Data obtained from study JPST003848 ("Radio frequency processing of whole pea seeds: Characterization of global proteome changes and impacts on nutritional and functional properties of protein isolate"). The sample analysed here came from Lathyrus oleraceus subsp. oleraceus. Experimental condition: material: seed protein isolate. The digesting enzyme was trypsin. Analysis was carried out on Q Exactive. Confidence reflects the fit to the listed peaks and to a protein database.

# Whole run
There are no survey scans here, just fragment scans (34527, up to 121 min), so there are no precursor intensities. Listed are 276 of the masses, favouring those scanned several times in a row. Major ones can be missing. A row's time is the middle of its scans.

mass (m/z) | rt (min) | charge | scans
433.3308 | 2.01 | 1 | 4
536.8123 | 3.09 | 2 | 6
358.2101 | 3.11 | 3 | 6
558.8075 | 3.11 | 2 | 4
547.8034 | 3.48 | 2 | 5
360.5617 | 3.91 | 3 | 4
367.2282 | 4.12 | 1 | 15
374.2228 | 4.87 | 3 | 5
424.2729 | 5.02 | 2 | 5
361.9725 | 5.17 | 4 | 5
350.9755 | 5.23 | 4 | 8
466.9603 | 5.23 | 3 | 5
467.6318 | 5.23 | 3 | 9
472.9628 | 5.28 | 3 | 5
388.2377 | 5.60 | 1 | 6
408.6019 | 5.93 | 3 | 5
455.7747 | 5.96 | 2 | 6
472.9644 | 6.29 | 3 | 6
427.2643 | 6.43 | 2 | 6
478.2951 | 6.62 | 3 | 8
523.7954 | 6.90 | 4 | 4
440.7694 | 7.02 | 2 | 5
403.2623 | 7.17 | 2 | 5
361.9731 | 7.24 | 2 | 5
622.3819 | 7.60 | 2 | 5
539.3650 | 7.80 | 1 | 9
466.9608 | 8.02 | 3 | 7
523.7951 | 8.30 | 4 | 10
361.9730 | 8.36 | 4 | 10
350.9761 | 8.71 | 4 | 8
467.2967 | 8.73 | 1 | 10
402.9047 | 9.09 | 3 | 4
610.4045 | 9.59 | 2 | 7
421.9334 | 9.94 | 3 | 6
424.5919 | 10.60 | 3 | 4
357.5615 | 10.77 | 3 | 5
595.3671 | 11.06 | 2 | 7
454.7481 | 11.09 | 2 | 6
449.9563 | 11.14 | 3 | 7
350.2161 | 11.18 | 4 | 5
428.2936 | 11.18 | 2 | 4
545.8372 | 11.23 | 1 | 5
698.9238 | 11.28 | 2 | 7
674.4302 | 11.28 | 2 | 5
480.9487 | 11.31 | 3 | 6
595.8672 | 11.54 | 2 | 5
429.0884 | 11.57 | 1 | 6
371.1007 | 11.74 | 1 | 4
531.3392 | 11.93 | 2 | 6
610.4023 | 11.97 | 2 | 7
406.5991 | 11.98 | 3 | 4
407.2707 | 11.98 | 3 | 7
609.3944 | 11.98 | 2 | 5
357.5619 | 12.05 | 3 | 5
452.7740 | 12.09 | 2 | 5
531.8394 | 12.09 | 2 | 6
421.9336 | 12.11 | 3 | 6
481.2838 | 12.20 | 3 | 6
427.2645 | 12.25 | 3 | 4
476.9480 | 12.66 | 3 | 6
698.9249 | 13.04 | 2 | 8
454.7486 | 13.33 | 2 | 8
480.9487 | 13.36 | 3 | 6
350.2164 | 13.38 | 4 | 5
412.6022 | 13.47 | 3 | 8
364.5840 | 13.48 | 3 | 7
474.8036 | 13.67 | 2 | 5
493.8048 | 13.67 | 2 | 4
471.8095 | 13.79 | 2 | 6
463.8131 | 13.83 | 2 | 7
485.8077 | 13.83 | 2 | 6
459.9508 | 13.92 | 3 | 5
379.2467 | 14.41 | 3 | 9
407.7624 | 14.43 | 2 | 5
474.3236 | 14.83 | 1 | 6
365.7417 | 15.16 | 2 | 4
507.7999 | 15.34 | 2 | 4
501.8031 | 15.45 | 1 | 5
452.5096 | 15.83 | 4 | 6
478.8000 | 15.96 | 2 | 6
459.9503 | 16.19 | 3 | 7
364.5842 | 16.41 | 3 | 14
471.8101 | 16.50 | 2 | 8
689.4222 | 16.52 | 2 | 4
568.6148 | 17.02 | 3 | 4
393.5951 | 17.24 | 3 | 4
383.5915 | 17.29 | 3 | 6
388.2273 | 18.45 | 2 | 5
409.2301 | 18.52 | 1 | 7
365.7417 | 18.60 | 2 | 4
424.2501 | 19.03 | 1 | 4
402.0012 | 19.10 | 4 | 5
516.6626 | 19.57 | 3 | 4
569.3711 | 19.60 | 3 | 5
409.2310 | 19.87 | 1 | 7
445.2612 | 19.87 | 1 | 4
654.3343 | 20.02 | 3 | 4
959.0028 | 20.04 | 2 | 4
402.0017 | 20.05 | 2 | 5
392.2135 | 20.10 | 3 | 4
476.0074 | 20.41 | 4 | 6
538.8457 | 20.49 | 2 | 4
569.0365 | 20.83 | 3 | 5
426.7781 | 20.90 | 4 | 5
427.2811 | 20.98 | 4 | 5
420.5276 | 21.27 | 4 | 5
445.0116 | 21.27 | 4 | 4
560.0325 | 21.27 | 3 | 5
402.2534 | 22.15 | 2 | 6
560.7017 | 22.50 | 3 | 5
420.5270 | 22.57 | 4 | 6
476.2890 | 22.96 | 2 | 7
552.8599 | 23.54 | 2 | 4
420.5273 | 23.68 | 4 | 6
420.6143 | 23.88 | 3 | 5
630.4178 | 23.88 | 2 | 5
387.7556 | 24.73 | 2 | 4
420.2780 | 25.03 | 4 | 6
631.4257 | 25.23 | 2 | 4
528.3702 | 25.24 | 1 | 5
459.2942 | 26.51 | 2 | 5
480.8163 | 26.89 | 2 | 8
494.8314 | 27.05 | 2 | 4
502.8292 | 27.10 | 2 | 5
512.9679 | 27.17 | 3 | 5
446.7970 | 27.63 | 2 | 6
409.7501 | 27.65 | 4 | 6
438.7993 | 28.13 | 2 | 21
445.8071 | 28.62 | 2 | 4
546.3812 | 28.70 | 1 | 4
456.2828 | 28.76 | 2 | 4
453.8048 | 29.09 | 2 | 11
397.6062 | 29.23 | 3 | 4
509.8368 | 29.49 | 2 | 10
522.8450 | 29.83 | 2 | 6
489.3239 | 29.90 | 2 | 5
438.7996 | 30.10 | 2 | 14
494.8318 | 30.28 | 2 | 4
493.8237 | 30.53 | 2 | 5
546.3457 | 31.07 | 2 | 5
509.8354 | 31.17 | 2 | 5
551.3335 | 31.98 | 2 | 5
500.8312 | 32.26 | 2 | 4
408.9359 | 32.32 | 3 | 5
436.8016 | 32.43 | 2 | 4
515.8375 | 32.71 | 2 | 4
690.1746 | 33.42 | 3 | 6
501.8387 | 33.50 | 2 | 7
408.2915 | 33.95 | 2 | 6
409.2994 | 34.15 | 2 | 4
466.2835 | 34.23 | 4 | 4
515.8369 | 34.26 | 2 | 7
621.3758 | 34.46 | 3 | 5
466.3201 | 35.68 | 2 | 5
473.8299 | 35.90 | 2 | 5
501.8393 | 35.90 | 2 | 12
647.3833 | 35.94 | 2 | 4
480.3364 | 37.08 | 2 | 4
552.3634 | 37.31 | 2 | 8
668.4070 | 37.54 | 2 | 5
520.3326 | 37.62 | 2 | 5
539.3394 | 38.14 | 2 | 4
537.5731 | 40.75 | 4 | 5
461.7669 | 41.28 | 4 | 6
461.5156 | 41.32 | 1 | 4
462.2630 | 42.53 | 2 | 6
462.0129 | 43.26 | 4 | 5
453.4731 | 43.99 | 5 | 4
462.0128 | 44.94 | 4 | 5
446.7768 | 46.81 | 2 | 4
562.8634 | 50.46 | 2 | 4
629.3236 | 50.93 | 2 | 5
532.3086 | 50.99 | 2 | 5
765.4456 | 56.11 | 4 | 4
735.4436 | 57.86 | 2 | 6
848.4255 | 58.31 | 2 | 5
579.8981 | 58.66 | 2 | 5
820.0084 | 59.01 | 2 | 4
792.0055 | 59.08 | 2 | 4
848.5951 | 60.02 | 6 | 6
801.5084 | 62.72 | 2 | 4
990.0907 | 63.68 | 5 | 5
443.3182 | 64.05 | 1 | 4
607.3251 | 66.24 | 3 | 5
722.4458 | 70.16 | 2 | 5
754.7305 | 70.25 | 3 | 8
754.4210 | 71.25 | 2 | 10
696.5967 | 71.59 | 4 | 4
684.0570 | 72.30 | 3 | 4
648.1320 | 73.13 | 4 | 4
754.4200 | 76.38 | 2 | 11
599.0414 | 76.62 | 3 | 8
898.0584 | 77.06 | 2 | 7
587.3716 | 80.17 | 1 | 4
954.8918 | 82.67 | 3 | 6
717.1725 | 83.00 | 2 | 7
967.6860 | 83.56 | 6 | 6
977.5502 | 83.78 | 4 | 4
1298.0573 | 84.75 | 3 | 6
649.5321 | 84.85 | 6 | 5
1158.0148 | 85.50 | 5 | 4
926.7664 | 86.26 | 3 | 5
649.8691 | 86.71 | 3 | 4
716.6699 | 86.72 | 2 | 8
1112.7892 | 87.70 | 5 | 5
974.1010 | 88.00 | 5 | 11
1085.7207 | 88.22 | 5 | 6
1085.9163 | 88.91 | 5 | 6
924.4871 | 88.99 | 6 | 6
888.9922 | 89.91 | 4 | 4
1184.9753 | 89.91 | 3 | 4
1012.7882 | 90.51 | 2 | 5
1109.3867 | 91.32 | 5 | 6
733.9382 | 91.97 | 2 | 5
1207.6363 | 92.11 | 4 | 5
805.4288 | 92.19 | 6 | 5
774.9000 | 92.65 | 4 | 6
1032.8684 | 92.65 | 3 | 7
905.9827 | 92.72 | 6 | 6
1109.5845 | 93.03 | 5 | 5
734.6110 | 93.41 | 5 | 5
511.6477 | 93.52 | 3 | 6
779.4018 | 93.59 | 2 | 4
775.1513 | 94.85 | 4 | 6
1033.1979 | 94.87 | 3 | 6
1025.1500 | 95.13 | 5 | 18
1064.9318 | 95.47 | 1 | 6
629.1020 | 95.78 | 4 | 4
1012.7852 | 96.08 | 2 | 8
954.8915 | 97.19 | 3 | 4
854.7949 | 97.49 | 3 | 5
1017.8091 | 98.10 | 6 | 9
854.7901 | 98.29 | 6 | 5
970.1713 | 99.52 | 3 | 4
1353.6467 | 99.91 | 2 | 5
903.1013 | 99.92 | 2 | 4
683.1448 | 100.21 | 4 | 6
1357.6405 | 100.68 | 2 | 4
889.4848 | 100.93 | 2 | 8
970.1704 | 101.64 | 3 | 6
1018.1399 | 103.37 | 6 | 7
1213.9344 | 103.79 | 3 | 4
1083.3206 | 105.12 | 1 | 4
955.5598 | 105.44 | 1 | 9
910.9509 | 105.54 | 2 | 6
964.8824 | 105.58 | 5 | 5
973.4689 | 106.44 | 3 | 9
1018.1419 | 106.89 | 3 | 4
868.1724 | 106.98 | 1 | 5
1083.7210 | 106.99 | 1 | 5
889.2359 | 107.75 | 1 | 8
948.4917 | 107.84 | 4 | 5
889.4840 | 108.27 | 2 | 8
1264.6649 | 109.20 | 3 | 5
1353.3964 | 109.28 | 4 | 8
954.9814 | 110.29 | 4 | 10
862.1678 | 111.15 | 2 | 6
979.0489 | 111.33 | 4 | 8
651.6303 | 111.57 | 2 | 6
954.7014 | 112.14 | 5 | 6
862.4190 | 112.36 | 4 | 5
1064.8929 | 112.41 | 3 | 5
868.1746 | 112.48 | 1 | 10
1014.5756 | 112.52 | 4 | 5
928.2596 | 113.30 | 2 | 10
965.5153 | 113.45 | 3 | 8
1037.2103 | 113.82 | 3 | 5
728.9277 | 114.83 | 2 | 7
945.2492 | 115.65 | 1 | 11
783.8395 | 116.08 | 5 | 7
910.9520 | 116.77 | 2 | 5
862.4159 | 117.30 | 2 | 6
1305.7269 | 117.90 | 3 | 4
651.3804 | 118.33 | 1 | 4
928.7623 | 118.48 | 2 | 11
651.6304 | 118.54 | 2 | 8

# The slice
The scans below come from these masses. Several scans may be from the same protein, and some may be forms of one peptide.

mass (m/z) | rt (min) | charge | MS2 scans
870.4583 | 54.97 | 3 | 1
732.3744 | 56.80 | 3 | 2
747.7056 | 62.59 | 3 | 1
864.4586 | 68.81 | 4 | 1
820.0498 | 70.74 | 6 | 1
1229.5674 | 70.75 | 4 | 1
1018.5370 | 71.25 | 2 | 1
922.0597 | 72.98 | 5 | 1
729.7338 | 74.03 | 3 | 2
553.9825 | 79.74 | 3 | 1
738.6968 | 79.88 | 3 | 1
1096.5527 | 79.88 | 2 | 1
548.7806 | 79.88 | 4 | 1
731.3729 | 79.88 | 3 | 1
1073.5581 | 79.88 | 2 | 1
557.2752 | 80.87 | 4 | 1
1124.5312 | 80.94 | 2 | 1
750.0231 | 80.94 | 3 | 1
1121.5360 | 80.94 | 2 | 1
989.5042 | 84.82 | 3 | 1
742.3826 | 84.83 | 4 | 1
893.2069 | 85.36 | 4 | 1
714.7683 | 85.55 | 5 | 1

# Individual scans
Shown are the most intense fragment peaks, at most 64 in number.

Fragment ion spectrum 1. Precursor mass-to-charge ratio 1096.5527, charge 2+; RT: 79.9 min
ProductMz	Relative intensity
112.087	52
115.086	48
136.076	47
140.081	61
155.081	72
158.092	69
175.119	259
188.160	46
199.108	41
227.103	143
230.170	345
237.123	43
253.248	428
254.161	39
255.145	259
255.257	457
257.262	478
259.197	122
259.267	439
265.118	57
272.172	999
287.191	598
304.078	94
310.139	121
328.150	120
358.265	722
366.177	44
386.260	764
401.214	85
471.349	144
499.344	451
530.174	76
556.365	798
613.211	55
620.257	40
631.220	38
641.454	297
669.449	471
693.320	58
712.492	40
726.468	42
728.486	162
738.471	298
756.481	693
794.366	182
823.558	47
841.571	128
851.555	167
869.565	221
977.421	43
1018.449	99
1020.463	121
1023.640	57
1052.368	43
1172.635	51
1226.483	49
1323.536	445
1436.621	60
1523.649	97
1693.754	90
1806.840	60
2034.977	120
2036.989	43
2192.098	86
Fragment matches:
- y1, 175.119
- y2, 272.172
- y3, 401.214
- y5, 693.320
- y6, 794.366
- y8, 1020.463
- y10, 1226.483
- y11, 1323.536
- y12, 1436.621
- y13, 1523.649
- y15, 1693.754
- y16, 1806.840
- b1, 287.191
- b2, 386.260
- b3, 499.344
- b4, 556.365
- b5, 669.449
- b6, 756.481
- b7, 869.565
- b9, 1023.640
- b10, 1172.635
- y1-NH3, 158.092
- y2-H2O, 254.161
- y2-NH3, 255.145
- b6-H2O, 738.471
- b7-H2O, 851.555
- a1, 259.197
- a2, 358.265
- a3, 471.349
- a5, 641.454
- a6, 728.486
- a7, 841.571
- p, 2192.098
- internal PG, 155.081
- internal PE-CO, 199.108
- internal PE, 227.103
- internal TY-CO, 237.123
- internal TY, 265.118
- internal PGC[+45.9877], 304.078
- internal PET-H2O, 310.139
- internal PET, 328.150
- internal PGC[+45.9877]PE, 530.174
- internal PETYE, 620.257
- internal PGC[+45.9877]PET, 631.220
- imm(R-NH3), 112.087
- imm(Y), 136.076
- tag ion, 230.170
Candidates, best first:
- [+229.1629]-GVLGLSLPGC[+45.9877]PETYEEPR	0.90

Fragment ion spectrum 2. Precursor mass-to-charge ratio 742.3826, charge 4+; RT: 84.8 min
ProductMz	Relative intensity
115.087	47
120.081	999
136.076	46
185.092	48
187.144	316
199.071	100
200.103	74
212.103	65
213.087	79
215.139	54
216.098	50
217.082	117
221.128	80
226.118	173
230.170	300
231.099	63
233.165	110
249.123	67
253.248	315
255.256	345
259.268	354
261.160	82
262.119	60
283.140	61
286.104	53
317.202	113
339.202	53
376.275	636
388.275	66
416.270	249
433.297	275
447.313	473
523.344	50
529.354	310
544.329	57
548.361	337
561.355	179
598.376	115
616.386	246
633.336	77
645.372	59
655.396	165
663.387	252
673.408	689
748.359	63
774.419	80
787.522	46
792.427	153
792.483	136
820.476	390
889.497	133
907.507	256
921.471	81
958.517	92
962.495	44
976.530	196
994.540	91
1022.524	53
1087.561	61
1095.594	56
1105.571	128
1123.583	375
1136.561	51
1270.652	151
Fragment matches:
- y1, 376.275
- y2, 447.313
- y3, 548.361
- y4, 663.387
- y5, 792.427
- y6, 921.471
- y7, 1022.524
- y8, 1136.561
- b1, 317.202
- b2, 416.270
- b3, 529.354
- b4, 616.386
- b5, 673.408
- b6, 820.476
- b7, 907.507
- b8, 994.540
- b9, 1123.583
- b10, 1270.652
- y4-H2O, 645.372
- y5-H2O, 774.419
- y11-NH3++, 748.359
- b4-H2O, 598.376
- b5-H2O, 655.396
- b7-H2O, 889.497
- b8-H2O, 976.530
- b9-H2O, 1105.571
- a2, 388.275
- a6, 792.483
- a9, 1095.594
- internal SE-H2O, 199.071
- internal AQ, 200.103
- internal TE-H2O, 213.087
- internal NT, 216.098
- internal SE, 217.082
- internal TF-CO, 221.128
- internal TE, 231.099
- internal FL-CO, 233.165
- internal TF, 249.123
- internal FL, 261.160
- internal FN, 262.119
- imm(F), 120.081
- tag ion, 230.170
Candidates, best first:
- [TMT6plex]-SVLSGFSSEFLAQTFNTEEDTAK[TMT6plex]	0.99

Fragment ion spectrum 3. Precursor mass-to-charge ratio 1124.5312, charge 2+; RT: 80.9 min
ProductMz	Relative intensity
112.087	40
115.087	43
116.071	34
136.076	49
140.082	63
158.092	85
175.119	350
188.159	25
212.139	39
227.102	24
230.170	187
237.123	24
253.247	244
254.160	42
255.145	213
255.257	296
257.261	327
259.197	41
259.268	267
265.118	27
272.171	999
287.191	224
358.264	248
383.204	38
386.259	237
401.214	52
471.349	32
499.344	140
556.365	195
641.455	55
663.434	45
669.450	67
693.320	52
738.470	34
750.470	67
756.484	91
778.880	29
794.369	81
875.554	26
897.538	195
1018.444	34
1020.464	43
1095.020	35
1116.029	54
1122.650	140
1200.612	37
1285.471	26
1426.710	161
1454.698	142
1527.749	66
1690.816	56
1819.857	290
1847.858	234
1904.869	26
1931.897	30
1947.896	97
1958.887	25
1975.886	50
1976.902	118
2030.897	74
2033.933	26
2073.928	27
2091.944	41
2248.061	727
Fragment matches:
- y1, 175.119
- y2, 272.171
- y3, 401.214
- y5, 693.320
- y6, 794.369
- b1, 287.191
- b2, 386.259
- b3, 499.344
- b4, 556.365
- b5, 669.450
- b6, 756.484
- b12, 1454.698
- b15, 1847.858
- b16, 1976.902
- y1-NH3, 158.092
- y2-H2O, 254.160
- y2-NH3, 255.145
- y3-H2O, 383.204
- b6-H2O, 738.470
- b16-H2O, 1958.887
- a1, 259.197
- a2, 358.264
- a3, 471.349
- a5, 641.455
- a12, 1426.710
- a15, 1819.857
- p-NH3++, 1116.029
- p, 2248.061
- internal EP, 227.102
- internal TY-CO, 237.123
- internal TY, 265.118
- imm(R-NH3), 112.087
- imm(Y), 136.076
- tag ion, 230.170
Candidates, best first:
- [TMT6plex]-GVLGLSFPGC[Methylthio]PETYEEPR plus a sodium ion in place of a proton (+21.982 Da), site not determined	0.40

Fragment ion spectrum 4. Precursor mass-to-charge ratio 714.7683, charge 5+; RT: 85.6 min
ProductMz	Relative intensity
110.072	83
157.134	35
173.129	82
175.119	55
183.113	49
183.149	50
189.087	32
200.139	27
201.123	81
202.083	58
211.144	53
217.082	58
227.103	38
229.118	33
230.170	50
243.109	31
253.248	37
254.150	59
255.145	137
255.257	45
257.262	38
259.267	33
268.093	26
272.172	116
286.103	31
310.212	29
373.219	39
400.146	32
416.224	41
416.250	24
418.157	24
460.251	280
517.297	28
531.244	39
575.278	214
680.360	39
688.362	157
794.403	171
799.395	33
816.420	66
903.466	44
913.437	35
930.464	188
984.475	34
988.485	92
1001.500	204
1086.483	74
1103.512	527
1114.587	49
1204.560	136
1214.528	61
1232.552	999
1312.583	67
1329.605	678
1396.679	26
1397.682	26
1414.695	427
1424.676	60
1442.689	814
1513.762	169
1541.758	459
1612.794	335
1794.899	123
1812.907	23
Fragment matches:
- y1, 175.119
- y2, 272.172
- y3, 373.219
- y4, 460.251
- y5, 575.278
- y6, 688.362
- y7, 816.420
- y8, 930.464
- y9, 1001.500
- y10, 1114.587
- b1, 416.250
- b2, 517.297
- b3, 680.360
- b4, 794.403
- b6, 988.485
- b7, 1103.512
- b8, 1232.552
- b9, 1329.605
- b10, 1442.689
- b11, 1541.758
- b12, 1612.794
- b14, 1812.907
- y2-NH3, 255.145
- y7-NH3, 799.395
- y9-NH3, 984.475
- b7-NH3, 1086.483
- b9-NH3, 1312.583
- b10-H2O, 1424.676
- b14-H2O, 1794.899
- a8, 1204.560
- a10, 1414.695
- a11, 1513.762
- internal IS-CO, 173.129
- internal IS-H2O, 183.113
- internal PL-CO, 183.149
- internal TS, 189.087
- internal IS, 201.123
- internal SN, 202.083
- internal PL, 211.144
- internal DT, 217.082
- internal EP, 227.103
- internal LD, 229.118
- internal NQ, 243.109
- internal PLV, 310.212
- internal DTSN, 418.157
- imm(H), 110.072
- tag ion, 230.170
Candidates, best first:
- [TMT6plex]-WTYNHGDEPLVAISLLDTSNIANQLDSTPR	0.99

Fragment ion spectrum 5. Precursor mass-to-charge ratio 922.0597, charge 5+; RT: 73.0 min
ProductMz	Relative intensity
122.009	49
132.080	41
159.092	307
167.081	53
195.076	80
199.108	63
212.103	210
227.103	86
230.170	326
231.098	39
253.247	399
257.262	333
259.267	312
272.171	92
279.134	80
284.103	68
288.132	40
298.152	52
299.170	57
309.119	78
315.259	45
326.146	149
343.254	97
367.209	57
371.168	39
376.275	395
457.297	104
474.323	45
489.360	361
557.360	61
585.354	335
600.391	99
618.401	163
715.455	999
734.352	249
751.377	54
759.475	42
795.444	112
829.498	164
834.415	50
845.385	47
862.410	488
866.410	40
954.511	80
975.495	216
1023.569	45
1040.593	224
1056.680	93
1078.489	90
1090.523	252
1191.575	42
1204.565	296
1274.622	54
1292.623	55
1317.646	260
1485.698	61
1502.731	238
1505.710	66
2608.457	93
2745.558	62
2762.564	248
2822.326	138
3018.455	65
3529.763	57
Fragment matches:
- y1, 376.275
- y2, 489.360
- y3, 618.401
- y4, 715.455
- y5, 829.498
- y7, 1040.593
- b1, 343.254
- b2, 457.297
- b3, 585.354
- b4, 734.352
- b5, 862.410
- b6, 975.495
- b7, 1090.523
- b8, 1204.565
- b9, 1317.646
- b11, 1502.731
- b23, 2822.326
- y3-H2O, 600.391
- y7-NH3, 1023.569
- b5-NH3, 845.385
- b11-NH3, 1485.698
- b25-H2O, 3018.455
- a1, 315.259
- a3, 557.360
- a5, 834.415
- internal EP-CO, 199.108
- internal NP, 212.103
- internal EP, 227.103
- internal TE, 231.098
- internal TW, 288.132
- internal INA, 299.170
- internal NPN, 326.146
- imm(W), 159.092
- tag ion, 230.170
Candidates, best first:
- [+229.1629]-LNQC[+45.9877]QLDNINALEPDHRVESEAGLTETWNPNNPELK[+229.1629]	0.90

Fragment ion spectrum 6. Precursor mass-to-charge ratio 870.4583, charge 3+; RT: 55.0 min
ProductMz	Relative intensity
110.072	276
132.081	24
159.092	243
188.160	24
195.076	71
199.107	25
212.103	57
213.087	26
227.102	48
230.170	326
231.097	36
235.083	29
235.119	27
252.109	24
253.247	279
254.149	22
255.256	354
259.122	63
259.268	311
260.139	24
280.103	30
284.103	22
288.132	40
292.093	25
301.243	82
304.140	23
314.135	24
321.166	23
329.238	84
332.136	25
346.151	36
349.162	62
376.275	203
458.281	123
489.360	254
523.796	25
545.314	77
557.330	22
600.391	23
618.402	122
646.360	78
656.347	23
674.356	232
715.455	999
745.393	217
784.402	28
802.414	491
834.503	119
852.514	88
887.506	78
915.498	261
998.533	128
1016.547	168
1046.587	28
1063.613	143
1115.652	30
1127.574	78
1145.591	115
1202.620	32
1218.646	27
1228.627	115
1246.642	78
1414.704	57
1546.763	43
Fragment matches:
- y1, 376.275
- y2, 489.360
- y3, 618.402
- y4, 715.455
- y5, 852.514
- y7, 1063.613
- b1, 329.238
- b2, 458.281
- b3, 545.314
- b4, 674.356
- b5, 745.393
- b6, 802.414
- b7, 915.498
- b8, 1016.547
- b9, 1145.591
- b10, 1246.642
- b12, 1546.763
- y3-H2O, 600.391
- y5-H2O, 834.503
- y7-NH3, 1046.587
- y7-NH3++, 523.796
- b4-H2O, 656.347
- b6-H2O, 784.402
- b8-H2O, 998.533
- b9-H2O, 1127.574
- b10-H2O, 1228.627
- b11-H2O, 1414.704
- a1, 301.243
- a4, 646.360
- a7, 887.506
- a10, 1218.646
- internal PE-CO, 199.107
- internal NP, 212.103
- internal TE-H2O, 213.087
- internal PE, 227.102
- internal TE, 231.097
- internal HP, 235.119
- internal NH, 252.109
- internal TW-CO, 260.139
- internal TW, 288.132
- internal PNH, 349.162
- imm(H), 110.072
- imm(W), 159.092
- tag ion, 230.170
Candidates, best first:
- [TMT6plex]-VESEAGLTETWNPNHPELK[TMT6plex]	0.99

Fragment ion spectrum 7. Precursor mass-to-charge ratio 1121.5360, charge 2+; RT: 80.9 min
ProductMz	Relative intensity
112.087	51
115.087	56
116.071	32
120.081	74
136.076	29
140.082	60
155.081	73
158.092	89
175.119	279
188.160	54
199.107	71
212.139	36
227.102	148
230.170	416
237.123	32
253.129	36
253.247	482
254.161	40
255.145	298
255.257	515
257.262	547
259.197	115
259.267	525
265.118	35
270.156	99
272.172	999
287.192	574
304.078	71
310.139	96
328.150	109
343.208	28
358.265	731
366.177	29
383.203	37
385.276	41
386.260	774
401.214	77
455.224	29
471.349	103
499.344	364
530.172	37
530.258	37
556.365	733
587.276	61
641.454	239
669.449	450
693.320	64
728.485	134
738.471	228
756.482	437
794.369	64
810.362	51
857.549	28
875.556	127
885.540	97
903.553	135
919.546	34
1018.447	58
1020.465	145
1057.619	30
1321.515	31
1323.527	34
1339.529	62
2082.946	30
Fragment matches:
- y1, 175.119
- y2, 272.172
- y3, 401.214
- y4, 530.258
- y5, 693.320
- y6, 794.369
- y8, 1020.465
- y11, 1339.529
- b1, 287.192
- b2, 386.260
- b3, 499.344
- b4, 556.365
- b5, 669.449
- b6, 756.482
- b7, 903.553
- y1-NH3, 158.092
- y2-H2O, 254.161
- y2-NH3, 255.145
- y3-H2O, 383.203
- y11-H2O, 1321.515
- b6-H2O, 738.471
- b7-H2O, 885.540
- a1, 259.197
- a2, 358.265
- a3, 471.349
- a5, 641.454
- a6, 728.485
- a7, 875.556
- internal PE-CO, 199.107
- internal PE, 227.102
- internal TY-CO, 237.123
- internal TY, 265.118
- internal GC[+45.9877]P, 304.078
- internal PET-H2O, 310.139
- internal PET, 328.150
- imm(R-NH3), 112.087
- imm(F), 120.081
- imm(Y), 136.076
- tag ion, 230.170
Candidates, best first:
- [+229.1629]-GVLGLSFP[+15.9949]GC[+45.9877]PETYEEPR	0.40

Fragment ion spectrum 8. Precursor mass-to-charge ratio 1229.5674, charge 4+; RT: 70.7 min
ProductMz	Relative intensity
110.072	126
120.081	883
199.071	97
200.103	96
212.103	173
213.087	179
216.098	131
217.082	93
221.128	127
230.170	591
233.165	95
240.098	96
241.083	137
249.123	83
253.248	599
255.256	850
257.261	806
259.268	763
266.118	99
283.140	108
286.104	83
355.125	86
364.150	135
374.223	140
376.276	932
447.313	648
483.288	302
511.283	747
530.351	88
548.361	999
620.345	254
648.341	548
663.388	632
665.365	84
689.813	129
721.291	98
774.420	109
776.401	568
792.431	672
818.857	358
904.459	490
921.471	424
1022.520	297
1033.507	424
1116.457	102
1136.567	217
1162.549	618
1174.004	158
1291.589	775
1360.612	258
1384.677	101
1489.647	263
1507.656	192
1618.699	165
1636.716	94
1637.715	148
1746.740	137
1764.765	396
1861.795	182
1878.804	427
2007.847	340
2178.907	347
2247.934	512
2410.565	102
Against scan 2, the neutral mass is about 1948.74 Da heavier. The peaks in common include that scan's y1, y2, y3, y4, y5, y6, y7 and y8.
Fragment matches:
- y1, 376.276
- y2, 447.313
- y3, 548.361
- y4, 663.388
- y5, 792.431
- y6, 921.471
- y7, 1022.520
- y8, 1136.567
- y10, 1384.677
- b2, 374.223
- b3, 511.283
- b4, 648.341
- b5, 776.401
- b6, 904.459
- b7, 1033.507
- b8, 1162.549
- b9, 1291.589
- b10++, 689.813
- b11, 1507.656
- b12, 1636.716
- b12++, 818.857
- b13, 1764.765
- b14, 1878.804
- b15, 2007.847
- b17, 2178.907
- y3-H2O, 530.351
- y5-H2O, 774.420
- b10-H2O, 1360.612
- b11-H2O, 1489.647
- b12-H2O, 1618.699
- b13-H2O, 1746.740
- b14-NH3, 1861.795
- b18-H2O, 2247.934
- b19-H2O++, 1174.004
- a3, 483.288
- a4, 620.345
- internal ES-H2O, 199.071
- internal AQ, 200.103
- internal NT, 216.098
- internal ES, 217.082
- internal TF-CO, 221.128
- internal TF, 249.123
- internal SEF, 364.150
- imm(H), 110.072
- imm(F), 120.081
- tag ion, 230.170
- b12 iso1, 1637.715
Candidates, best first:
- [TMT6plex]-SGHHQQEEESEEQNEGNSVLSGFSSEFLAQTFNTEEDTAK[TMT6plex]	0.99

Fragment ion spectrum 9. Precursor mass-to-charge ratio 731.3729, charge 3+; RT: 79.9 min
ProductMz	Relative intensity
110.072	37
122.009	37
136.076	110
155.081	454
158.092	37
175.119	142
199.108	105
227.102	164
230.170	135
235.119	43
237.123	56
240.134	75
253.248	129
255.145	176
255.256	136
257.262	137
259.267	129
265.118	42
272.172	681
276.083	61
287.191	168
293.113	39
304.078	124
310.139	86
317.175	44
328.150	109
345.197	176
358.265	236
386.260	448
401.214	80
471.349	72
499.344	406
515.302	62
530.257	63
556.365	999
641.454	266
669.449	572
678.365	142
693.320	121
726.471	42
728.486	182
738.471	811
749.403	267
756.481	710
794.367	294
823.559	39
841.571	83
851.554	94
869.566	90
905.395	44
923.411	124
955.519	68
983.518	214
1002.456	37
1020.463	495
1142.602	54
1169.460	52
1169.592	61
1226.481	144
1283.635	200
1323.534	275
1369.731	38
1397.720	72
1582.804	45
The same neutral mass as scan 1, at another charge and at about the same time. The peaks in common include scan 1's y1, y2, y3, y5, y6, y8, y10 and y11.
Fragment matches:
- y1, 175.119
- y2, 272.172
- y3, 401.214
- y4, 530.257
- y5, 693.320
- y6, 794.367
- y7, 923.411
- y8, 1020.463
- y9, 1169.460
- y10, 1226.481
- y11, 1323.534
- b1, 287.191
- b2, 386.260
- b3, 499.344
- b4, 556.365
- b5, 669.449
- b6, 756.481
- b7, 869.566
- y1-NH3, 158.092
- y2-NH3, 255.145
- y7-H2O, 905.395
- y8-H2O, 1002.456
- b6-H2O, 738.471
- b7-H2O, 851.554
- a2, 358.265
- a3, 471.349
- a5, 641.454
- a6, 728.486
- a7, 841.571
- internal PG, 155.081
- internal PE-CO, 199.108
- internal PE, 227.102
- internal TY-CO, 237.123
- internal TY, 265.118
- internal YE, 293.113
- internal PGC[+45.9877], 304.078
- internal PET-H2O, 310.139
- internal PET, 328.150
- imm(Y), 136.076
- tag ion, 230.170
Candidates, best first:
- [+229.1629]-GVLGLSLPGC[+45.9877]PETYEEPR	0.90

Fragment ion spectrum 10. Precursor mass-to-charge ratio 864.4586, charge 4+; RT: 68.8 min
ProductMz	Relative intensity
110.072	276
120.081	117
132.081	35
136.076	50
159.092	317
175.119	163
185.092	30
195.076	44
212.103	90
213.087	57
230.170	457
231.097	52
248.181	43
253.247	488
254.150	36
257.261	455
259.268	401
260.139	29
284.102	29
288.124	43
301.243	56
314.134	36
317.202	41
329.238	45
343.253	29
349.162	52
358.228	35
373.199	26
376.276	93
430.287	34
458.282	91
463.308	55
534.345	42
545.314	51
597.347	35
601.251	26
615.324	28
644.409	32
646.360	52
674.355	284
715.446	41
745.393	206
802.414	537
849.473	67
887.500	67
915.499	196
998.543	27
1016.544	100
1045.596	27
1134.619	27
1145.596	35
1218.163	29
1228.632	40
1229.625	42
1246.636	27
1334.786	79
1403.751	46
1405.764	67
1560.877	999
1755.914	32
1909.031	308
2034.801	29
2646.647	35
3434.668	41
Relative to scan 6, this peptide measures about 845.45 Da heavier. Recurring here: scan 6's b3, b4, b5, b6, b7, b8, b9 and b10. Moved by the same mass: that scan's y2 to 1334.786 (y10 here), y4 to 1560.877 (y12 here), y7 to 1909.031 (y15 here).
Fragment matches:
- y1, 175.119
- y6, 644.409
- y7, 715.446
- y7++, 358.228
- y10, 1334.786
- y12, 1560.877
- y13++, 849.473
- y15, 1909.031
- b1, 329.238
- b2, 458.282
- b3, 545.314
- b4, 674.355
- b5, 745.393
- b6, 802.414
- b7, 915.499
- b8, 1016.544
- b9, 1145.596
- b10, 1246.636
- b8-H2O, 998.543
- b10-H2O, 1228.632
- a1, 301.243
- a2, 430.287
- a4, 646.360
- a7, 887.500
- internal NP, 212.103
- internal TE-H2O, 213.087
- internal TE, 231.097
- internal PNH, 349.162
- imm(H), 110.072
- imm(W), 159.092
- tag ion, 230.170
- b10-H2O iso1, 1229.625
Candidates, best first:
- [+229.1629]-VESEAGLTETWNPNHPELK[+229.1629]C[+45.9877]AGVSLIR	0.90

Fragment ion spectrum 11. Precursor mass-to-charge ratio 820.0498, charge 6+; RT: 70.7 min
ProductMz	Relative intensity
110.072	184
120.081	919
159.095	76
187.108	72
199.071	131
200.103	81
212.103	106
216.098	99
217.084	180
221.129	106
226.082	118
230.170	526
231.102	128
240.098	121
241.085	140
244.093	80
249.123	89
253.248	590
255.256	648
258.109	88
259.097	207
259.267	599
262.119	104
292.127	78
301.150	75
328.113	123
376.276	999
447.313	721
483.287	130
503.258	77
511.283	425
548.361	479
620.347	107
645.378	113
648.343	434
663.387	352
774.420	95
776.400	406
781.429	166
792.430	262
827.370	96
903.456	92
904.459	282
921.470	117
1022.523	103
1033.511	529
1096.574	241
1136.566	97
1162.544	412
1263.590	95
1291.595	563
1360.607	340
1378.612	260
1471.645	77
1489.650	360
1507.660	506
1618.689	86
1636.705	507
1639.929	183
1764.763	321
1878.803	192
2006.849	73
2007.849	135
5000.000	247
The same neutral mass as scan 8, in a different charge state and at about the same time. The peaks in common include scan 8's y1, y2, y3, y4, y5, y6, y7 and y8.
Fragment matches:
- y1, 376.276
- y2, 447.313
- y3, 548.361
- y4, 663.387
- y5, 792.430
- y6, 921.470
- y7, 1022.523
- y8, 1136.566
- b3, 511.283
- b4, 648.343
- b5, 776.400
- b6, 904.459
- b7, 1033.511
- b8, 1162.544
- b9, 1291.595
- b10, 1378.612
- b11, 1507.660
- b12, 1636.705
- b13, 1764.763
- b14, 1878.803
- b15, 2007.849
- y4-H2O, 645.378
- y5-H2O, 774.420
- y6-H2O, 903.456
- b10-H2O, 1360.607
- b11-H2O, 1489.650
- b12-H2O, 1618.689
- a3, 483.287
- a4, 620.347
- a9, 1263.590
- internal SV, 187.108
- internal ES-H2O, 199.071
- internal AQ, 200.103
- internal NT, 216.098
- internal ES, 217.084
- internal TF-CO, 221.129
- internal NE-H2O, 226.082
- internal QE-H2O, 240.098
- internal NE, 244.093
- internal TF, 249.123
- internal QE, 258.109
- internal FN, 262.119
- internal SGF, 292.127
- internal NSV, 301.150
- imm(H), 110.072
- imm(F), 120.081
- tag ion, 230.170
Candidates, best first:
- [TMT6plex]-SGHHQQEEESEEQNEGNSVLSGFSSEFLAQTFNTEEDTAK[TMT6plex]	0.99

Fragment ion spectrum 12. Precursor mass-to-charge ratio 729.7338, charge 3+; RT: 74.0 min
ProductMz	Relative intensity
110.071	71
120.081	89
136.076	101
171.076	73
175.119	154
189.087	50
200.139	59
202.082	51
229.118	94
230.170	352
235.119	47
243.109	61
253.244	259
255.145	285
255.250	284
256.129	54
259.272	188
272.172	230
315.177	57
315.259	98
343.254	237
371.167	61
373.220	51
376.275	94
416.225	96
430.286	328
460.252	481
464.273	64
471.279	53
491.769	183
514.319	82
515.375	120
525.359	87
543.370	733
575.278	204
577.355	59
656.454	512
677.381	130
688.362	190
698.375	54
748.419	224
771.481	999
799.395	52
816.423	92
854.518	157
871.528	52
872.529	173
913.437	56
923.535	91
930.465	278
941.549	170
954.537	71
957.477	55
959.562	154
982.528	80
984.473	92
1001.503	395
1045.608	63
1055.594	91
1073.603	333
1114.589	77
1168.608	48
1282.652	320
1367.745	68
Relative to scan 4, this peptide measures about 1382.63 Da lighter. Shared peaks include scan 4's y3, y4, y5, y6, y7, y8, y9 and y10. Shifted by that mass: scan 4's b14 to 430.286 (b2 here).
Fragment matches:
- y1, 175.119
- y2, 272.172
- y3, 373.220
- y4, 460.252
- y5, 575.278
- y6, 688.362
- y7, 816.423
- y8, 930.465
- y9, 1001.503
- y10, 1114.589
- b1, 343.254
- b2, 430.286
- b3, 543.370
- b4, 656.454
- b5, 771.481
- b6, 872.529
- b7, 959.562
- b8, 1073.603
- y2-NH3, 255.145
- y7-NH3, 799.395
- y8-NH3, 913.437
- y9-NH3, 984.473
- b3-H2O, 525.359
- b6-H2O, 854.518
- b7-H2O, 941.549
- b8-H2O, 1055.594
- a1, 315.259
- a3, 515.375
- a8, 1045.608
- internal TS-H2O, 171.076
- internal TS, 189.087
- internal SN, 202.082
- internal LD, 229.118
- internal NQ, 243.109
- tag ion, 230.170
Candidates, best first:
- [TMT6plex]-ISLLDTSNIANQLDSTPR	0.99

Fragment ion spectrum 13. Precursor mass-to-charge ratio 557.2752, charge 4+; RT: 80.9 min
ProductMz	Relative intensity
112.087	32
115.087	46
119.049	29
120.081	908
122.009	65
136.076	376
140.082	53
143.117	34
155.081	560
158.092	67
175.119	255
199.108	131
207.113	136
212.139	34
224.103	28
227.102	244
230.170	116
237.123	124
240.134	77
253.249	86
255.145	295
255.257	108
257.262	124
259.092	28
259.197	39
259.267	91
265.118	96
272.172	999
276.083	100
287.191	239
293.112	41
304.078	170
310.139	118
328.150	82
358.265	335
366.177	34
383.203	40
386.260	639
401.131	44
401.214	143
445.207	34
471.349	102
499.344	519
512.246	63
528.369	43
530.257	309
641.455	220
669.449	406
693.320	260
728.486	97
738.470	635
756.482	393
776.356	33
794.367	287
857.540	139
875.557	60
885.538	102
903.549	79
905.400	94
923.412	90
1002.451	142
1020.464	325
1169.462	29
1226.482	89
Fragment matches:
- y1, 175.119
- y2, 272.172
- y3, 401.214
- y4, 530.257
- y5, 693.320
- y6, 794.367
- y7, 923.412
- y8, 1020.464
- y9, 1169.462
- y10, 1226.482
- b1, 287.191
- b2, 386.260
- b3, 499.344
- b5, 669.449
- b6, 756.482
- b7, 903.549
- y1-NH3, 158.092
- y2-NH3, 255.145
- y3-H2O, 383.203
- y4-H2O, 512.246
- y6-H2O, 776.356
- y7-H2O, 905.400
- y8-H2O, 1002.451
- b6-H2O, 738.470
- b7-H2O, 885.538
- a1, 259.197
- a2, 358.265
- a3, 471.349
- a5, 641.455
- a6, 728.486
- a7, 875.557
- internal PG, 155.081
- internal PE-CO, 199.108
- internal PE, 227.102
- internal TY-CO, 237.123
- internal EE, 259.092
- internal TY, 265.118
- internal YE, 293.112
- internal PGC[+45.9877], 304.078
- internal PET-H2O, 310.139
- internal PET, 328.150
- internal PGC[+45.9877]P, 401.131
- imm(R-NH3), 112.087
- imm(F), 120.081
- imm(Y), 136.076
- tag ion, 230.170
Candidates, best first:
- [+229.1629]-GVLGLSFPGC[+45.9877]PETYEEPR	0.90

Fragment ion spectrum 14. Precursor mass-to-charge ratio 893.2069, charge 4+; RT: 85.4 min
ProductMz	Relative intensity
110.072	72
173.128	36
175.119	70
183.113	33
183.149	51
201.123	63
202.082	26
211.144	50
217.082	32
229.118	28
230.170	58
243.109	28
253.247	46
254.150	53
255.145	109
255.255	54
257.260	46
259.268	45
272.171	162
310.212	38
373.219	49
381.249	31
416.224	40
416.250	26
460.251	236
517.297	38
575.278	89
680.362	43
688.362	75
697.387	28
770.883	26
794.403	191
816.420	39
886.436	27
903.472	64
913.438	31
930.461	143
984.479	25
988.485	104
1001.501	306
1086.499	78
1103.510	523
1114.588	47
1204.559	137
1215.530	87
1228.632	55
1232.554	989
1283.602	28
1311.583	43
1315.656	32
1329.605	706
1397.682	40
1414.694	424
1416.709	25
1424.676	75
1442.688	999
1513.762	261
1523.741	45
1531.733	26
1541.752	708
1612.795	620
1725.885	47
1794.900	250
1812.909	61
The same neutral mass as scan 4, in a different charge state and at about the same time. Recurring here: scan 4's y3, y4, y5, y6, y7, y8, y9 and y10.
Fragment matches:
- y1, 175.119
- y2, 272.171
- y3, 373.219
- y4, 460.251
- y5, 575.278
- y6, 688.362
- y7, 816.420
- y8, 930.461
- y9, 1001.501
- y10, 1114.588
- y11, 1228.632
- y12, 1315.656
- y13, 1416.709
- y14, 1531.733
- b1, 416.250
- b2, 517.297
- b3, 680.362
- b4, 794.403
- b6, 988.485
- b7, 1103.510
- b8, 1232.554
- b9, 1329.605
- b10, 1442.688
- b11, 1541.752
- b12, 1612.795
- b13, 1725.885
- b14, 1812.909
- y2-NH3, 255.145
- y9-NH3, 984.479
- b8-NH3, 1215.530
- b9-H2O, 1311.583
- b10-H2O, 1424.676
- b11-H2O, 1523.741
- b14-H2O, 1794.900
- a8, 1204.559
- a10, 1414.694
- a11, 1513.762
- internal IS-CO, 173.128
- internal IS-H2O, 183.113
- internal PL-CO, 183.149
- internal IS, 201.123
- internal SN, 202.082
- internal PL, 211.144
- internal DT, 217.082
- internal LD, 229.118
- internal NQ, 243.109
- internal PLV, 310.212
- internal PLVA, 381.249
- imm(H), 110.072
- tag ion, 230.170
Candidates, best first:
- [TMT6plex]-WTYNHGDEPLVAISLLDTSNIANQLDSTPR	0.99

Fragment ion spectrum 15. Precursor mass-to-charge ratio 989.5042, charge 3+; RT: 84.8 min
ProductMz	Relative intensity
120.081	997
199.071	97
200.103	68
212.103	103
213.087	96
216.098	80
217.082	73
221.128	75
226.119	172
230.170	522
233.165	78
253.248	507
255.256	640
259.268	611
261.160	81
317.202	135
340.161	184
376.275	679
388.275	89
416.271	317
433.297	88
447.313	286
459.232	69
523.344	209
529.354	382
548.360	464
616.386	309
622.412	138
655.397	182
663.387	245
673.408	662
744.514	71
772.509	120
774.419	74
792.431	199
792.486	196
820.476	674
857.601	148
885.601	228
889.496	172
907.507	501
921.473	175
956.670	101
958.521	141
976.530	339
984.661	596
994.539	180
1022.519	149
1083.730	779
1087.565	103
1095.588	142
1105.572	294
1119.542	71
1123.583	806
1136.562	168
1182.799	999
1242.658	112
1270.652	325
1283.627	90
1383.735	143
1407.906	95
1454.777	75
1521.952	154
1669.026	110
Same neutral mass as scan 2, at another charge and at about the same time. Shared peaks include scan 2's y1, y2, y3, y4, y5, y6, y7 and y8.
Fragment matches:
- y1, 376.275
- y2, 447.313
- y3, 548.360
- y4, 663.387
- y5, 792.431
- y6, 921.473
- y7, 1022.519
- y8, 1136.562
- y9, 1283.627
- b1, 317.202
- b2, 416.271
- b3, 529.354
- b4, 616.386
- b5, 673.408
- b6, 820.476
- b7, 907.507
- b8, 994.539
- b9, 1123.583
- b10, 1270.652
- b11, 1383.735
- b12, 1454.777
- y5-H2O, 774.419
- y8-NH3, 1119.542
- b5-H2O, 655.397
- b7-H2O, 889.496
- b8-H2O, 976.530
- b9-H2O, 1105.572
- a2, 388.275
- a6, 792.486
- a9, 1095.588
- a10, 1242.658
- internal SE-H2O, 199.071
- internal AQ, 200.103
- internal NT, 216.098
- internal SE, 217.082
- internal FL-CO, 233.165
- internal FL, 261.160
- imm(F), 120.081
- tag ion, 230.170
Candidates, best first:
- [TMT6plex]-SVLSGFSSEFLAQTFNTEEDTAK[TMT6plex]	0.99

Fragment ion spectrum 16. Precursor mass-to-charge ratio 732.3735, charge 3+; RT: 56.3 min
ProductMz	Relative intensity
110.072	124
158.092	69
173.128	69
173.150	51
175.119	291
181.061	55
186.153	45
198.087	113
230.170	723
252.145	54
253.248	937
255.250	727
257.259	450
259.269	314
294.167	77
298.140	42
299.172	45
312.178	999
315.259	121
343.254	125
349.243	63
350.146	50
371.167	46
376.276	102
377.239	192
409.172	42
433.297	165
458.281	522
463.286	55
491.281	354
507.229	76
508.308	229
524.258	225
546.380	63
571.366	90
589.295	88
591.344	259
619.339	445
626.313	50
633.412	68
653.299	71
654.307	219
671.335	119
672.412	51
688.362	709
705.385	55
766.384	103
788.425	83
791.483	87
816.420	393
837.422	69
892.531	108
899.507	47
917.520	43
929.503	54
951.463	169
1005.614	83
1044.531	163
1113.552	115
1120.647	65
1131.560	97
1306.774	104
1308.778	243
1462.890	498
Fragment matches:
- y1, 175.119
- y2, 312.178
- y4, 524.258
- y5, 653.299
- y6, 766.384
- y7, 837.422
- y8, 951.463
- b1, 343.254
- b4, 688.362
- b5, 816.420
- b6, 929.503
- b7, 1044.531
- b8, 1131.560
- y1-NH3, 158.092
- y2-H2O, 294.167
- y4-NH3, 507.229
- b4-NH3, 671.335
- b8-H2O, 1113.552
- a1, 315.259
- a5, 788.425
- internal INA, 299.172
- internal PDH, 350.146
- imm(H), 110.072
- tag ion, 230.170
Candidates, best first:
- [+229.1629]-LNQCQLDSINALEPDHR	0.90

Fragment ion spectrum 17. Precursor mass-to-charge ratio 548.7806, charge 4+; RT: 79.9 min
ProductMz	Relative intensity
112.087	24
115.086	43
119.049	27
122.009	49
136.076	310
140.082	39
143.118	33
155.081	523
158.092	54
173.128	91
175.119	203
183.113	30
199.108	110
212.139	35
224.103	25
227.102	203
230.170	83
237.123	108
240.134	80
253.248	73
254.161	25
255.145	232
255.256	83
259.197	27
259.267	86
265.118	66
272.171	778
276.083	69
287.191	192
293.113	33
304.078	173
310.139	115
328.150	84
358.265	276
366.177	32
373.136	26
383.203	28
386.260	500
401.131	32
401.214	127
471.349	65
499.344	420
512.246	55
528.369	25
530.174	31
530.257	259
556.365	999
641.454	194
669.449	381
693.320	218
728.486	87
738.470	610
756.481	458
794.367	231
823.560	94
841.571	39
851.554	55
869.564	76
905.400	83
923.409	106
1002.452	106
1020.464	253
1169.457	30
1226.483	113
Same neutral mass as scan 1, at another charge and at about the same time. Shared peaks include that scan's b7, y1, y2, y3, y5, y6, y8 and y10.
Fragment matches:
- y1, 175.119
- y2, 272.171
- y3, 401.214
- y4, 530.257
- y5, 693.320
- y6, 794.367
- y7, 923.409
- y8, 1020.464
- y9, 1169.457
- y10, 1226.483
- b1, 287.191
- b2, 386.260
- b3, 499.344
- b4, 556.365
- b5, 669.449
- b6, 756.481
- b7, 869.564
- y1-NH3, 158.092
- y2-H2O, 254.161
- y2-NH3, 255.145
- y3-H2O, 383.203
- y4-H2O, 512.246
- y7-H2O, 905.400
- y8-H2O, 1002.452
- b6-H2O, 738.470
- b7-H2O, 851.554
- a1, 259.197
- a2, 358.265
- a3, 471.349
- a4, 528.369
- a5, 641.454
- a6, 728.486
- a7, 841.571
- internal PG, 155.081
- internal PE-CO, 199.108
- internal PE, 227.102
- internal TY-CO, 237.123
- internal TY, 265.118
- internal YE, 293.113
- internal PGC[+45.9877], 304.078
- internal PET-H2O, 310.139
- internal PET, 328.150
- internal PGC[+45.9877]P, 401.131
- internal PGC[+45.9877]PE, 530.174
- imm(R-NH3), 112.087
- imm(Y), 136.076
- tag ion, 230.170
Candidates, best first:
- [+229.1629]-GVLGLSLPGC[+45.9877]PETYEEPR	0.90

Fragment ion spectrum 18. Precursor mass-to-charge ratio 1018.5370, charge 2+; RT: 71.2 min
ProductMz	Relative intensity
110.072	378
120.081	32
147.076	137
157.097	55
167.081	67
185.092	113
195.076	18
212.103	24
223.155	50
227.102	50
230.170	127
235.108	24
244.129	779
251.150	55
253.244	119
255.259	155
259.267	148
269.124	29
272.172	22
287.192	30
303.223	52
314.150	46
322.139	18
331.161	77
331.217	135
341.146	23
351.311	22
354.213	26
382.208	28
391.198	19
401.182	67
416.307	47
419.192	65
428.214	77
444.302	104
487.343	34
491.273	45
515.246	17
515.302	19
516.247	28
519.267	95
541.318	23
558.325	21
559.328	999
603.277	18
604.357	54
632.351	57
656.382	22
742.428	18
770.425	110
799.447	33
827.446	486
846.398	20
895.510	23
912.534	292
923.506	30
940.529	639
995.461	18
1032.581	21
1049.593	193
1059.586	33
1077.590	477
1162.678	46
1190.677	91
Fragment matches:
- y1, 147.076
- y2, 244.129
- y3, 331.161
- y4, 428.214
- y5, 515.246
- y8, 846.398
- b1, 331.217
- b2, 444.302
- b3, 559.328
- b4, 656.382
- b5, 770.425
- b6, 827.446
- b7, 940.529
- b8, 1077.590
- b9, 1190.677
- y2-NH3, 227.102
- b3-H2O, 541.318
- b7-NH3, 923.506
- b8-H2O, 1059.586
- a1, 303.223
- a2, 416.307
- a5, 742.428
- a6, 799.447
- a7, 912.534
- a8, 1049.593
- a9, 1162.678
- internal PS-CO, 157.097
- internal PS-H2O, 167.081
- internal PS, 185.092
- internal PN, 212.103
- internal LH-CO, 223.155
- internal SF, 235.108
- internal LH, 251.150
- internal PNG, 269.124
- internal SFS, 322.139
- internal PNGL, 382.208
- internal PSFS, 419.192
- internal PSFSP, 516.247
- internal PNGLH, 519.267
- internal PSFSPS, 603.277
- internal PNGLHL, 632.351
- imm(H), 110.072
- imm(F), 120.081
- tag ion, 230.170
Candidates, best first:
- [TMT6plex]-TIDPNGLHLPSFSPSPQ	0.99

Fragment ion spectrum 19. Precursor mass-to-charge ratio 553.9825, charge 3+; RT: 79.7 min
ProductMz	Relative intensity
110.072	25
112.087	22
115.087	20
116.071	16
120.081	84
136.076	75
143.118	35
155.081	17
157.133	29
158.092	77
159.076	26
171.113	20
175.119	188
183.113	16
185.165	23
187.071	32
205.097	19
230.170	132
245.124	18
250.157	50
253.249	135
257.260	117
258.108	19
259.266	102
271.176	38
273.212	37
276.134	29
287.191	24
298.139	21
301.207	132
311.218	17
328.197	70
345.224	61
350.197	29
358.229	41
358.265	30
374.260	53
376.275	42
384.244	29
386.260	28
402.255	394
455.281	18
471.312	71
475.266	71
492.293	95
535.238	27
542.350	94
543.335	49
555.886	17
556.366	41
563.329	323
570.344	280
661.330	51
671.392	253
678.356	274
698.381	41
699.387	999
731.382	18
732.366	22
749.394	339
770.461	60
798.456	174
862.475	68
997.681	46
Fragment matches:
- y1, 175.119
- y3, 345.224
- y4, 492.293
- y5, 563.329
- y6, 678.356
- y7, 749.394
- y8, 862.475
- b1, 301.207
- b2, 402.255
- b4, 570.344
- b5, 699.387
- b6, 798.456
- y1-NH3, 158.092
- y2-NH3, 271.176
- y3-NH3, 328.197
- y4-NH3, 475.266
- y6-NH3, 661.330
- y7-NH3, 732.366
- b2-H2O, 384.244
- a1, 273.212
- a2, 374.260
- a3, 471.312
- a4, 542.350
- a5, 671.392
- a6, 770.461
- internal GL-CO, 143.118
- internal AN[Deamidated]-CO, 159.076
- internal GL, 171.113
- internal AN[Deamidated], 187.071
- internal FG, 205.097
- internal AN[Deamidated]A, 258.108
- internal AFG, 276.134
- internal PAE, 298.139
- imm(R-NH3), 112.087
- imm(F), 120.081
- tag ion, 230.170
Candidates, best first:
- [TMT6plex]-ATPAEVLAN[Deamidated]AFGLR	0.99

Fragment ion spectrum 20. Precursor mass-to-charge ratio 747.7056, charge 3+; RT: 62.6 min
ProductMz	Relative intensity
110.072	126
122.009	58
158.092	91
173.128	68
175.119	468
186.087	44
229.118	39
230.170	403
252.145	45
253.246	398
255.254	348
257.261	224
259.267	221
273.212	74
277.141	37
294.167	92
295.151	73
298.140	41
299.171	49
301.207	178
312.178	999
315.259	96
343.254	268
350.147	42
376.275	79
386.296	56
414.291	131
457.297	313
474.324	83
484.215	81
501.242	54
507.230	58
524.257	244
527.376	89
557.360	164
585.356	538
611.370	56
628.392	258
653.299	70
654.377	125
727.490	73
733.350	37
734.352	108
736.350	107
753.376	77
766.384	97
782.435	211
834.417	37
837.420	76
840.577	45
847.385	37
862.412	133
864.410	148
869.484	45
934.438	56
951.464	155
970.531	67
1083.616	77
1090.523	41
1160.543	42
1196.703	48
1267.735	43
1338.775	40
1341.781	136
Relative to scan 16, the neutral mass is about 46.00 Da heavier. Shared peaks include scan 16's b1, y1, y2, y4, y5, y6, y7 and y8. Moved by the same mass: that scan's b4 to 734.352, b5 to 862.412, b7 to 1090.523.
Fragment matches:
- y1, 175.119
- y2, 312.178
- y4, 524.257
- y5, 653.299
- y6, 766.384
- y7, 837.420
- y8, 951.464
- b1, 343.254
- b2, 457.297
- b3, 585.356
- b4, 734.352
- b5, 862.412
- b7, 1090.523
- y1-NH3, 158.092
- y2-H2O, 294.167
- y2-NH3, 295.151
- y4-NH3, 507.230
- y8-NH3, 934.438
- a1, 315.259
- a3, 557.360
- a5, 834.417
- internal NA, 186.087
- internal LD, 229.118
- internal INA, 299.171
- internal PDH, 350.147
- imm(H), 110.072
- tag ion, 230.170
Candidates, best first:
- [+229.1629]-LNQC[+45.9877]QLDSINALEPDHR	0.90

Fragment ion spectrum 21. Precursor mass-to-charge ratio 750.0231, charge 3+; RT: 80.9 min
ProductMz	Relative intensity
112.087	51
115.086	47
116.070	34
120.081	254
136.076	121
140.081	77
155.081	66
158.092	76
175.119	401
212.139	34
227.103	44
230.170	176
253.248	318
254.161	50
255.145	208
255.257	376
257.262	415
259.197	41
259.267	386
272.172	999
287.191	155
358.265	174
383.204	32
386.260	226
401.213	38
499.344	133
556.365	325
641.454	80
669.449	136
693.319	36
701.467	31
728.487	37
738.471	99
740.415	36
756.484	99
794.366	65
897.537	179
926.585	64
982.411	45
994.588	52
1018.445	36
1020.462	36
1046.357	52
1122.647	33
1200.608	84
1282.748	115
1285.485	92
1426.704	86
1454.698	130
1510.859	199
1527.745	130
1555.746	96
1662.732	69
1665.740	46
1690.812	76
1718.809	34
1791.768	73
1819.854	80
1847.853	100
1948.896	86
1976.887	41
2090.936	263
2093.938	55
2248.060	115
Fragment matches:
- y1, 175.119
- y2, 272.172
- y3, 401.213
- y5, 693.319
- y6, 794.366
- b1, 287.191
- b2, 386.260
- b3, 499.344
- b4, 556.365
- b5, 669.449
- b6, 756.484
- b12, 1454.698
- b13, 1555.746
- b14, 1718.809
- b15, 1847.853
- b16, 1976.887
- y1-NH3, 158.092
- y2-H2O, 254.161
- y2-NH3, 255.145
- y3-H2O, 383.204
- b6-H2O, 738.471
- a1, 259.197
- a2, 358.265
- a5, 641.454
- a6, 728.487
- a12, 1426.704
- a13, 1527.745
- a14, 1690.812
- a15, 1819.854
- a16, 1948.896
- p, 2248.060
- internal PG, 155.081
- internal EP, 227.103
- imm(R-NH3), 112.087
- imm(F), 120.081
- imm(Y), 136.076
- tag ion, 230.170
Candidates, best first:
- [TMT6plex]-GVLGLSFPGC[Methylthio]PETYEEPR, carrying a sodium ion in place of a proton (+21.982 Da) at an undetermined site	0.40

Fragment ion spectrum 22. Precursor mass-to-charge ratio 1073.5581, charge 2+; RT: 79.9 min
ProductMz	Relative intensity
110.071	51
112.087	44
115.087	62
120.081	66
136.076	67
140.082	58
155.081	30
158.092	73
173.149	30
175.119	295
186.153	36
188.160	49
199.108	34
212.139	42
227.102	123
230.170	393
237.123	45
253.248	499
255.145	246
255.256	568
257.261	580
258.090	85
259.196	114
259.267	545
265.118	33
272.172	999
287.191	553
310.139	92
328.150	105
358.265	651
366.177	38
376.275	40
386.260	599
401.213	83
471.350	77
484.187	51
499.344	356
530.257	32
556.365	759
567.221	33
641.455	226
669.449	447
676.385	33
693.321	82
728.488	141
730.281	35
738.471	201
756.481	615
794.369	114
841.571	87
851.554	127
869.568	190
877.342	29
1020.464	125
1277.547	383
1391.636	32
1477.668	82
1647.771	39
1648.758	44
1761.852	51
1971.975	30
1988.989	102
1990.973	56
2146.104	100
Against scan 1, this peptide measures about 45.99 Da lighter. Shared peaks include that scan's b6, b7, y1, y2, y3, y5, y6 and y8. Moved by the same mass: that scan's y11 to 1277.547, y13 to 1477.668, y15 to 1647.771.
Fragment matches:
- y1, 175.119
- y2, 272.172
- y3, 401.213
- y4, 530.257
- y5, 693.321
- y6, 794.369
- y8, 1020.464
- y11, 1277.547
- y13, 1477.668
- y15, 1647.771
- b1, 287.191
- b2, 386.260
- b3, 499.344
- b4, 556.365
- b5, 669.449
- b6, 756.481
- b7, 869.568
- y1-NH3, 158.092
- y2-NH3, 255.145
- b6-H2O, 738.471
- b7-H2O, 851.554
- a1, 259.196
- a2, 358.265
- a3, 471.350
- a5, 641.455
- a6, 728.488
- a7, 841.571
- p, 2146.104
- internal PG, 155.081
- internal PE-CO, 199.108
- internal PE, 227.102
- internal TY-CO, 237.123
- internal PGC, 258.090
- internal TY, 265.118
- internal PET-H2O, 310.139
- internal PET, 328.150
- internal PGCPE, 484.187
- imm(R-NH3), 112.087
- imm(Y), 136.076
- tag ion, 230.170
Candidates, best first:
- [+229.1629]-GVLGLSLPGCPETYEEPR	0.90

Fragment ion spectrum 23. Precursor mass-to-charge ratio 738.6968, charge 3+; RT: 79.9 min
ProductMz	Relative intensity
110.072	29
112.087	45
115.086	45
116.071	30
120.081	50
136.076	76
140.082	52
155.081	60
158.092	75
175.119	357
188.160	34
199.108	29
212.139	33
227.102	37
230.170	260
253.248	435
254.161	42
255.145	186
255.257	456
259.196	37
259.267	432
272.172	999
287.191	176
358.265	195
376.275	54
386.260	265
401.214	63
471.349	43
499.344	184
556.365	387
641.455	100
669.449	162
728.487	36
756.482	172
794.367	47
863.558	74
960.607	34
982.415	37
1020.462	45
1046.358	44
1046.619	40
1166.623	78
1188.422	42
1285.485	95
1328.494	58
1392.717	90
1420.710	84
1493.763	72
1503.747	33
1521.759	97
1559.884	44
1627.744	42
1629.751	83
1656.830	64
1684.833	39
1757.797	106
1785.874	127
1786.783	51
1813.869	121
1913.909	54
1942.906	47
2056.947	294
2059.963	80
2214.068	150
Fragment matches:
- y1, 175.119
- y2, 272.172
- y3, 401.214
- y6, 794.367
- b1, 287.191
- b2, 386.260
- b3, 499.344
- b4, 556.365
- b5, 669.449
- b6, 756.482
- b12, 1420.710
- b13, 1521.759
- b14, 1684.833
- b15, 1813.869
- b16, 1942.906
- y1-NH3, 158.092
- y2-H2O, 254.161
- y2-NH3, 255.145
- y11-NH3, 1328.494
- b13-H2O, 1503.747
- a1, 259.196
- a2, 358.265
- a3, 471.349
- a5, 641.455
- a6, 728.487
- a12, 1392.717
- a13, 1493.763
- a14, 1656.830
- a15, 1785.874
- p, 2214.068
- internal PG, 155.081
- internal EP-CO, 199.108
- internal EP, 227.102
- imm(R-NH3), 112.087
- imm(Y), 136.076
- tag ion, 230.170
Candidates, best first:
- [TMT6plex]-GVLGLSLPGC[Methylthio]PETYEEPR plus a sodium ion in place of a proton (+21.982 Da), site not determined	0.40

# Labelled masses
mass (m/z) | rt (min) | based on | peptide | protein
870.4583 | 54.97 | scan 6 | [TMT6plex]-VESEAGLTETWNPNHPELK[TMT6plex] | LEGJ
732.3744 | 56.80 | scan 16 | [+229.1629]-LNQCQLDSINALEPDHR | LEGJ
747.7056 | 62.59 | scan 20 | [+229.1629]-LNQC[+45.9877]QLDSINALEPDHR | LEGJ
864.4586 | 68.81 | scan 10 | [+229.1629]-VESEAGLTETWNPNHPELK[+229.1629]C[+45.9877]AGVSLIR | LEGJ
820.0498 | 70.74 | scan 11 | [TMT6plex]-SGHHQQEEESEEQNEGNSVLSGFSSEFLAQTFNTEEDTAK[TMT6plex] | LEGJ
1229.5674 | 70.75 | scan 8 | [TMT6plex]-SGHHQQEEESEEQNEGNSVLSGFSSEFLAQTFNTEEDTAK[TMT6plex] | LEGJ
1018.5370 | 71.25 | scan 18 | [TMT6plex]-TIDPNGLHLPSFSPSPQ | LEGJ
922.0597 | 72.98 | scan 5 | [+229.1629]-LNQC[+45.9877]QLDNINALEPDHRVESEAGLTETWNPNNPELK[+229.1629] | a variant or close relative of LEGJ
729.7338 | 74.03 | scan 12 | [TMT6plex]-ISLLDTSNIANQLDSTPR | LEGJ (or a close relative)
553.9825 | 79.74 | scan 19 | [TMT6plex]-ATPAEVLAN[Deamidated]AFGLR | a variant or close relative of LEGJ
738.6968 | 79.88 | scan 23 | [TMT6plex]-GVLGLSLPGC[Methylthio]PETYEEPR with a sodium ion in place of a proton (+21.982 Da); the site is not settled (only a guess) | a variant or close relative of LEGJ, if the peptide is right
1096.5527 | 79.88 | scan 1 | [+229.1629]-GVLGLSLPGC[+45.9877]PETYEEPR | a variant or close relative of LEGJ
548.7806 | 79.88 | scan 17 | [+229.1629]-GVLGLSLPGC[+45.9877]PETYEEPR | a variant or close relative of LEGJ
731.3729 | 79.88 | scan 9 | [+229.1629]-GVLGLSLPGC[+45.9877]PETYEEPR | a variant or close relative of LEGJ
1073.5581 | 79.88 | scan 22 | [+229.1629]-GVLGLSLPGCPETYEEPR | a variant or close relative of LEGJ
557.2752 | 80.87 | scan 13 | [+229.1629]-GVLGLSFPGC[+45.9877]PETYEEPR | LEGJ
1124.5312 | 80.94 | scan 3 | [TMT6plex]-GVLGLSFPGC[Methylthio]PETYEEPR + a sodium ion in place of a proton (+21.982 Da) (site open) (only a guess) | LEGJ, if the peptide is right
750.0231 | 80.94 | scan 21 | [TMT6plex]-GVLGLSFPGC[Methylthio]PETYEEPR and a sodium ion in place of a proton (+21.982 Da), position not fixed by the fragments (only a guess) | LEGJ, if the peptide is right
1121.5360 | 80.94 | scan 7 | [+229.1629]-GVLGLSFP[+15.9949]GC[+45.9877]PETYEEPR (only a guess) | LEGJ, if the peptide is right
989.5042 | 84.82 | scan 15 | [TMT6plex]-SVLSGFSSEFLAQTFNTEEDTAK[TMT6plex] | LEGJ
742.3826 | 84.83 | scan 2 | [TMT6plex]-SVLSGFSSEFLAQTFNTEEDTAK[TMT6plex] | LEGJ
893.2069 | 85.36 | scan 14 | [TMT6plex]-WTYNHGDEPLVAISLLDTSNIANQLDSTPR | LEGJ (or a close relative)
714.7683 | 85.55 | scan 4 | [TMT6plex]-WTYNHGDEPLVAISLLDTSNIANQLDSTPR | LEGJ (or a close relative)

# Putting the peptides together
- Scans 1, 2, 4, 5, 6, 8, 9, 10, 11, 12, 13, 14, 15, 16, 17, 18, 19, 20 and 22: 12 peptides of Legumin J (LEGJ, P05692) or of its close relatives. Scans 3, 7, 21 and 23 may belong here too.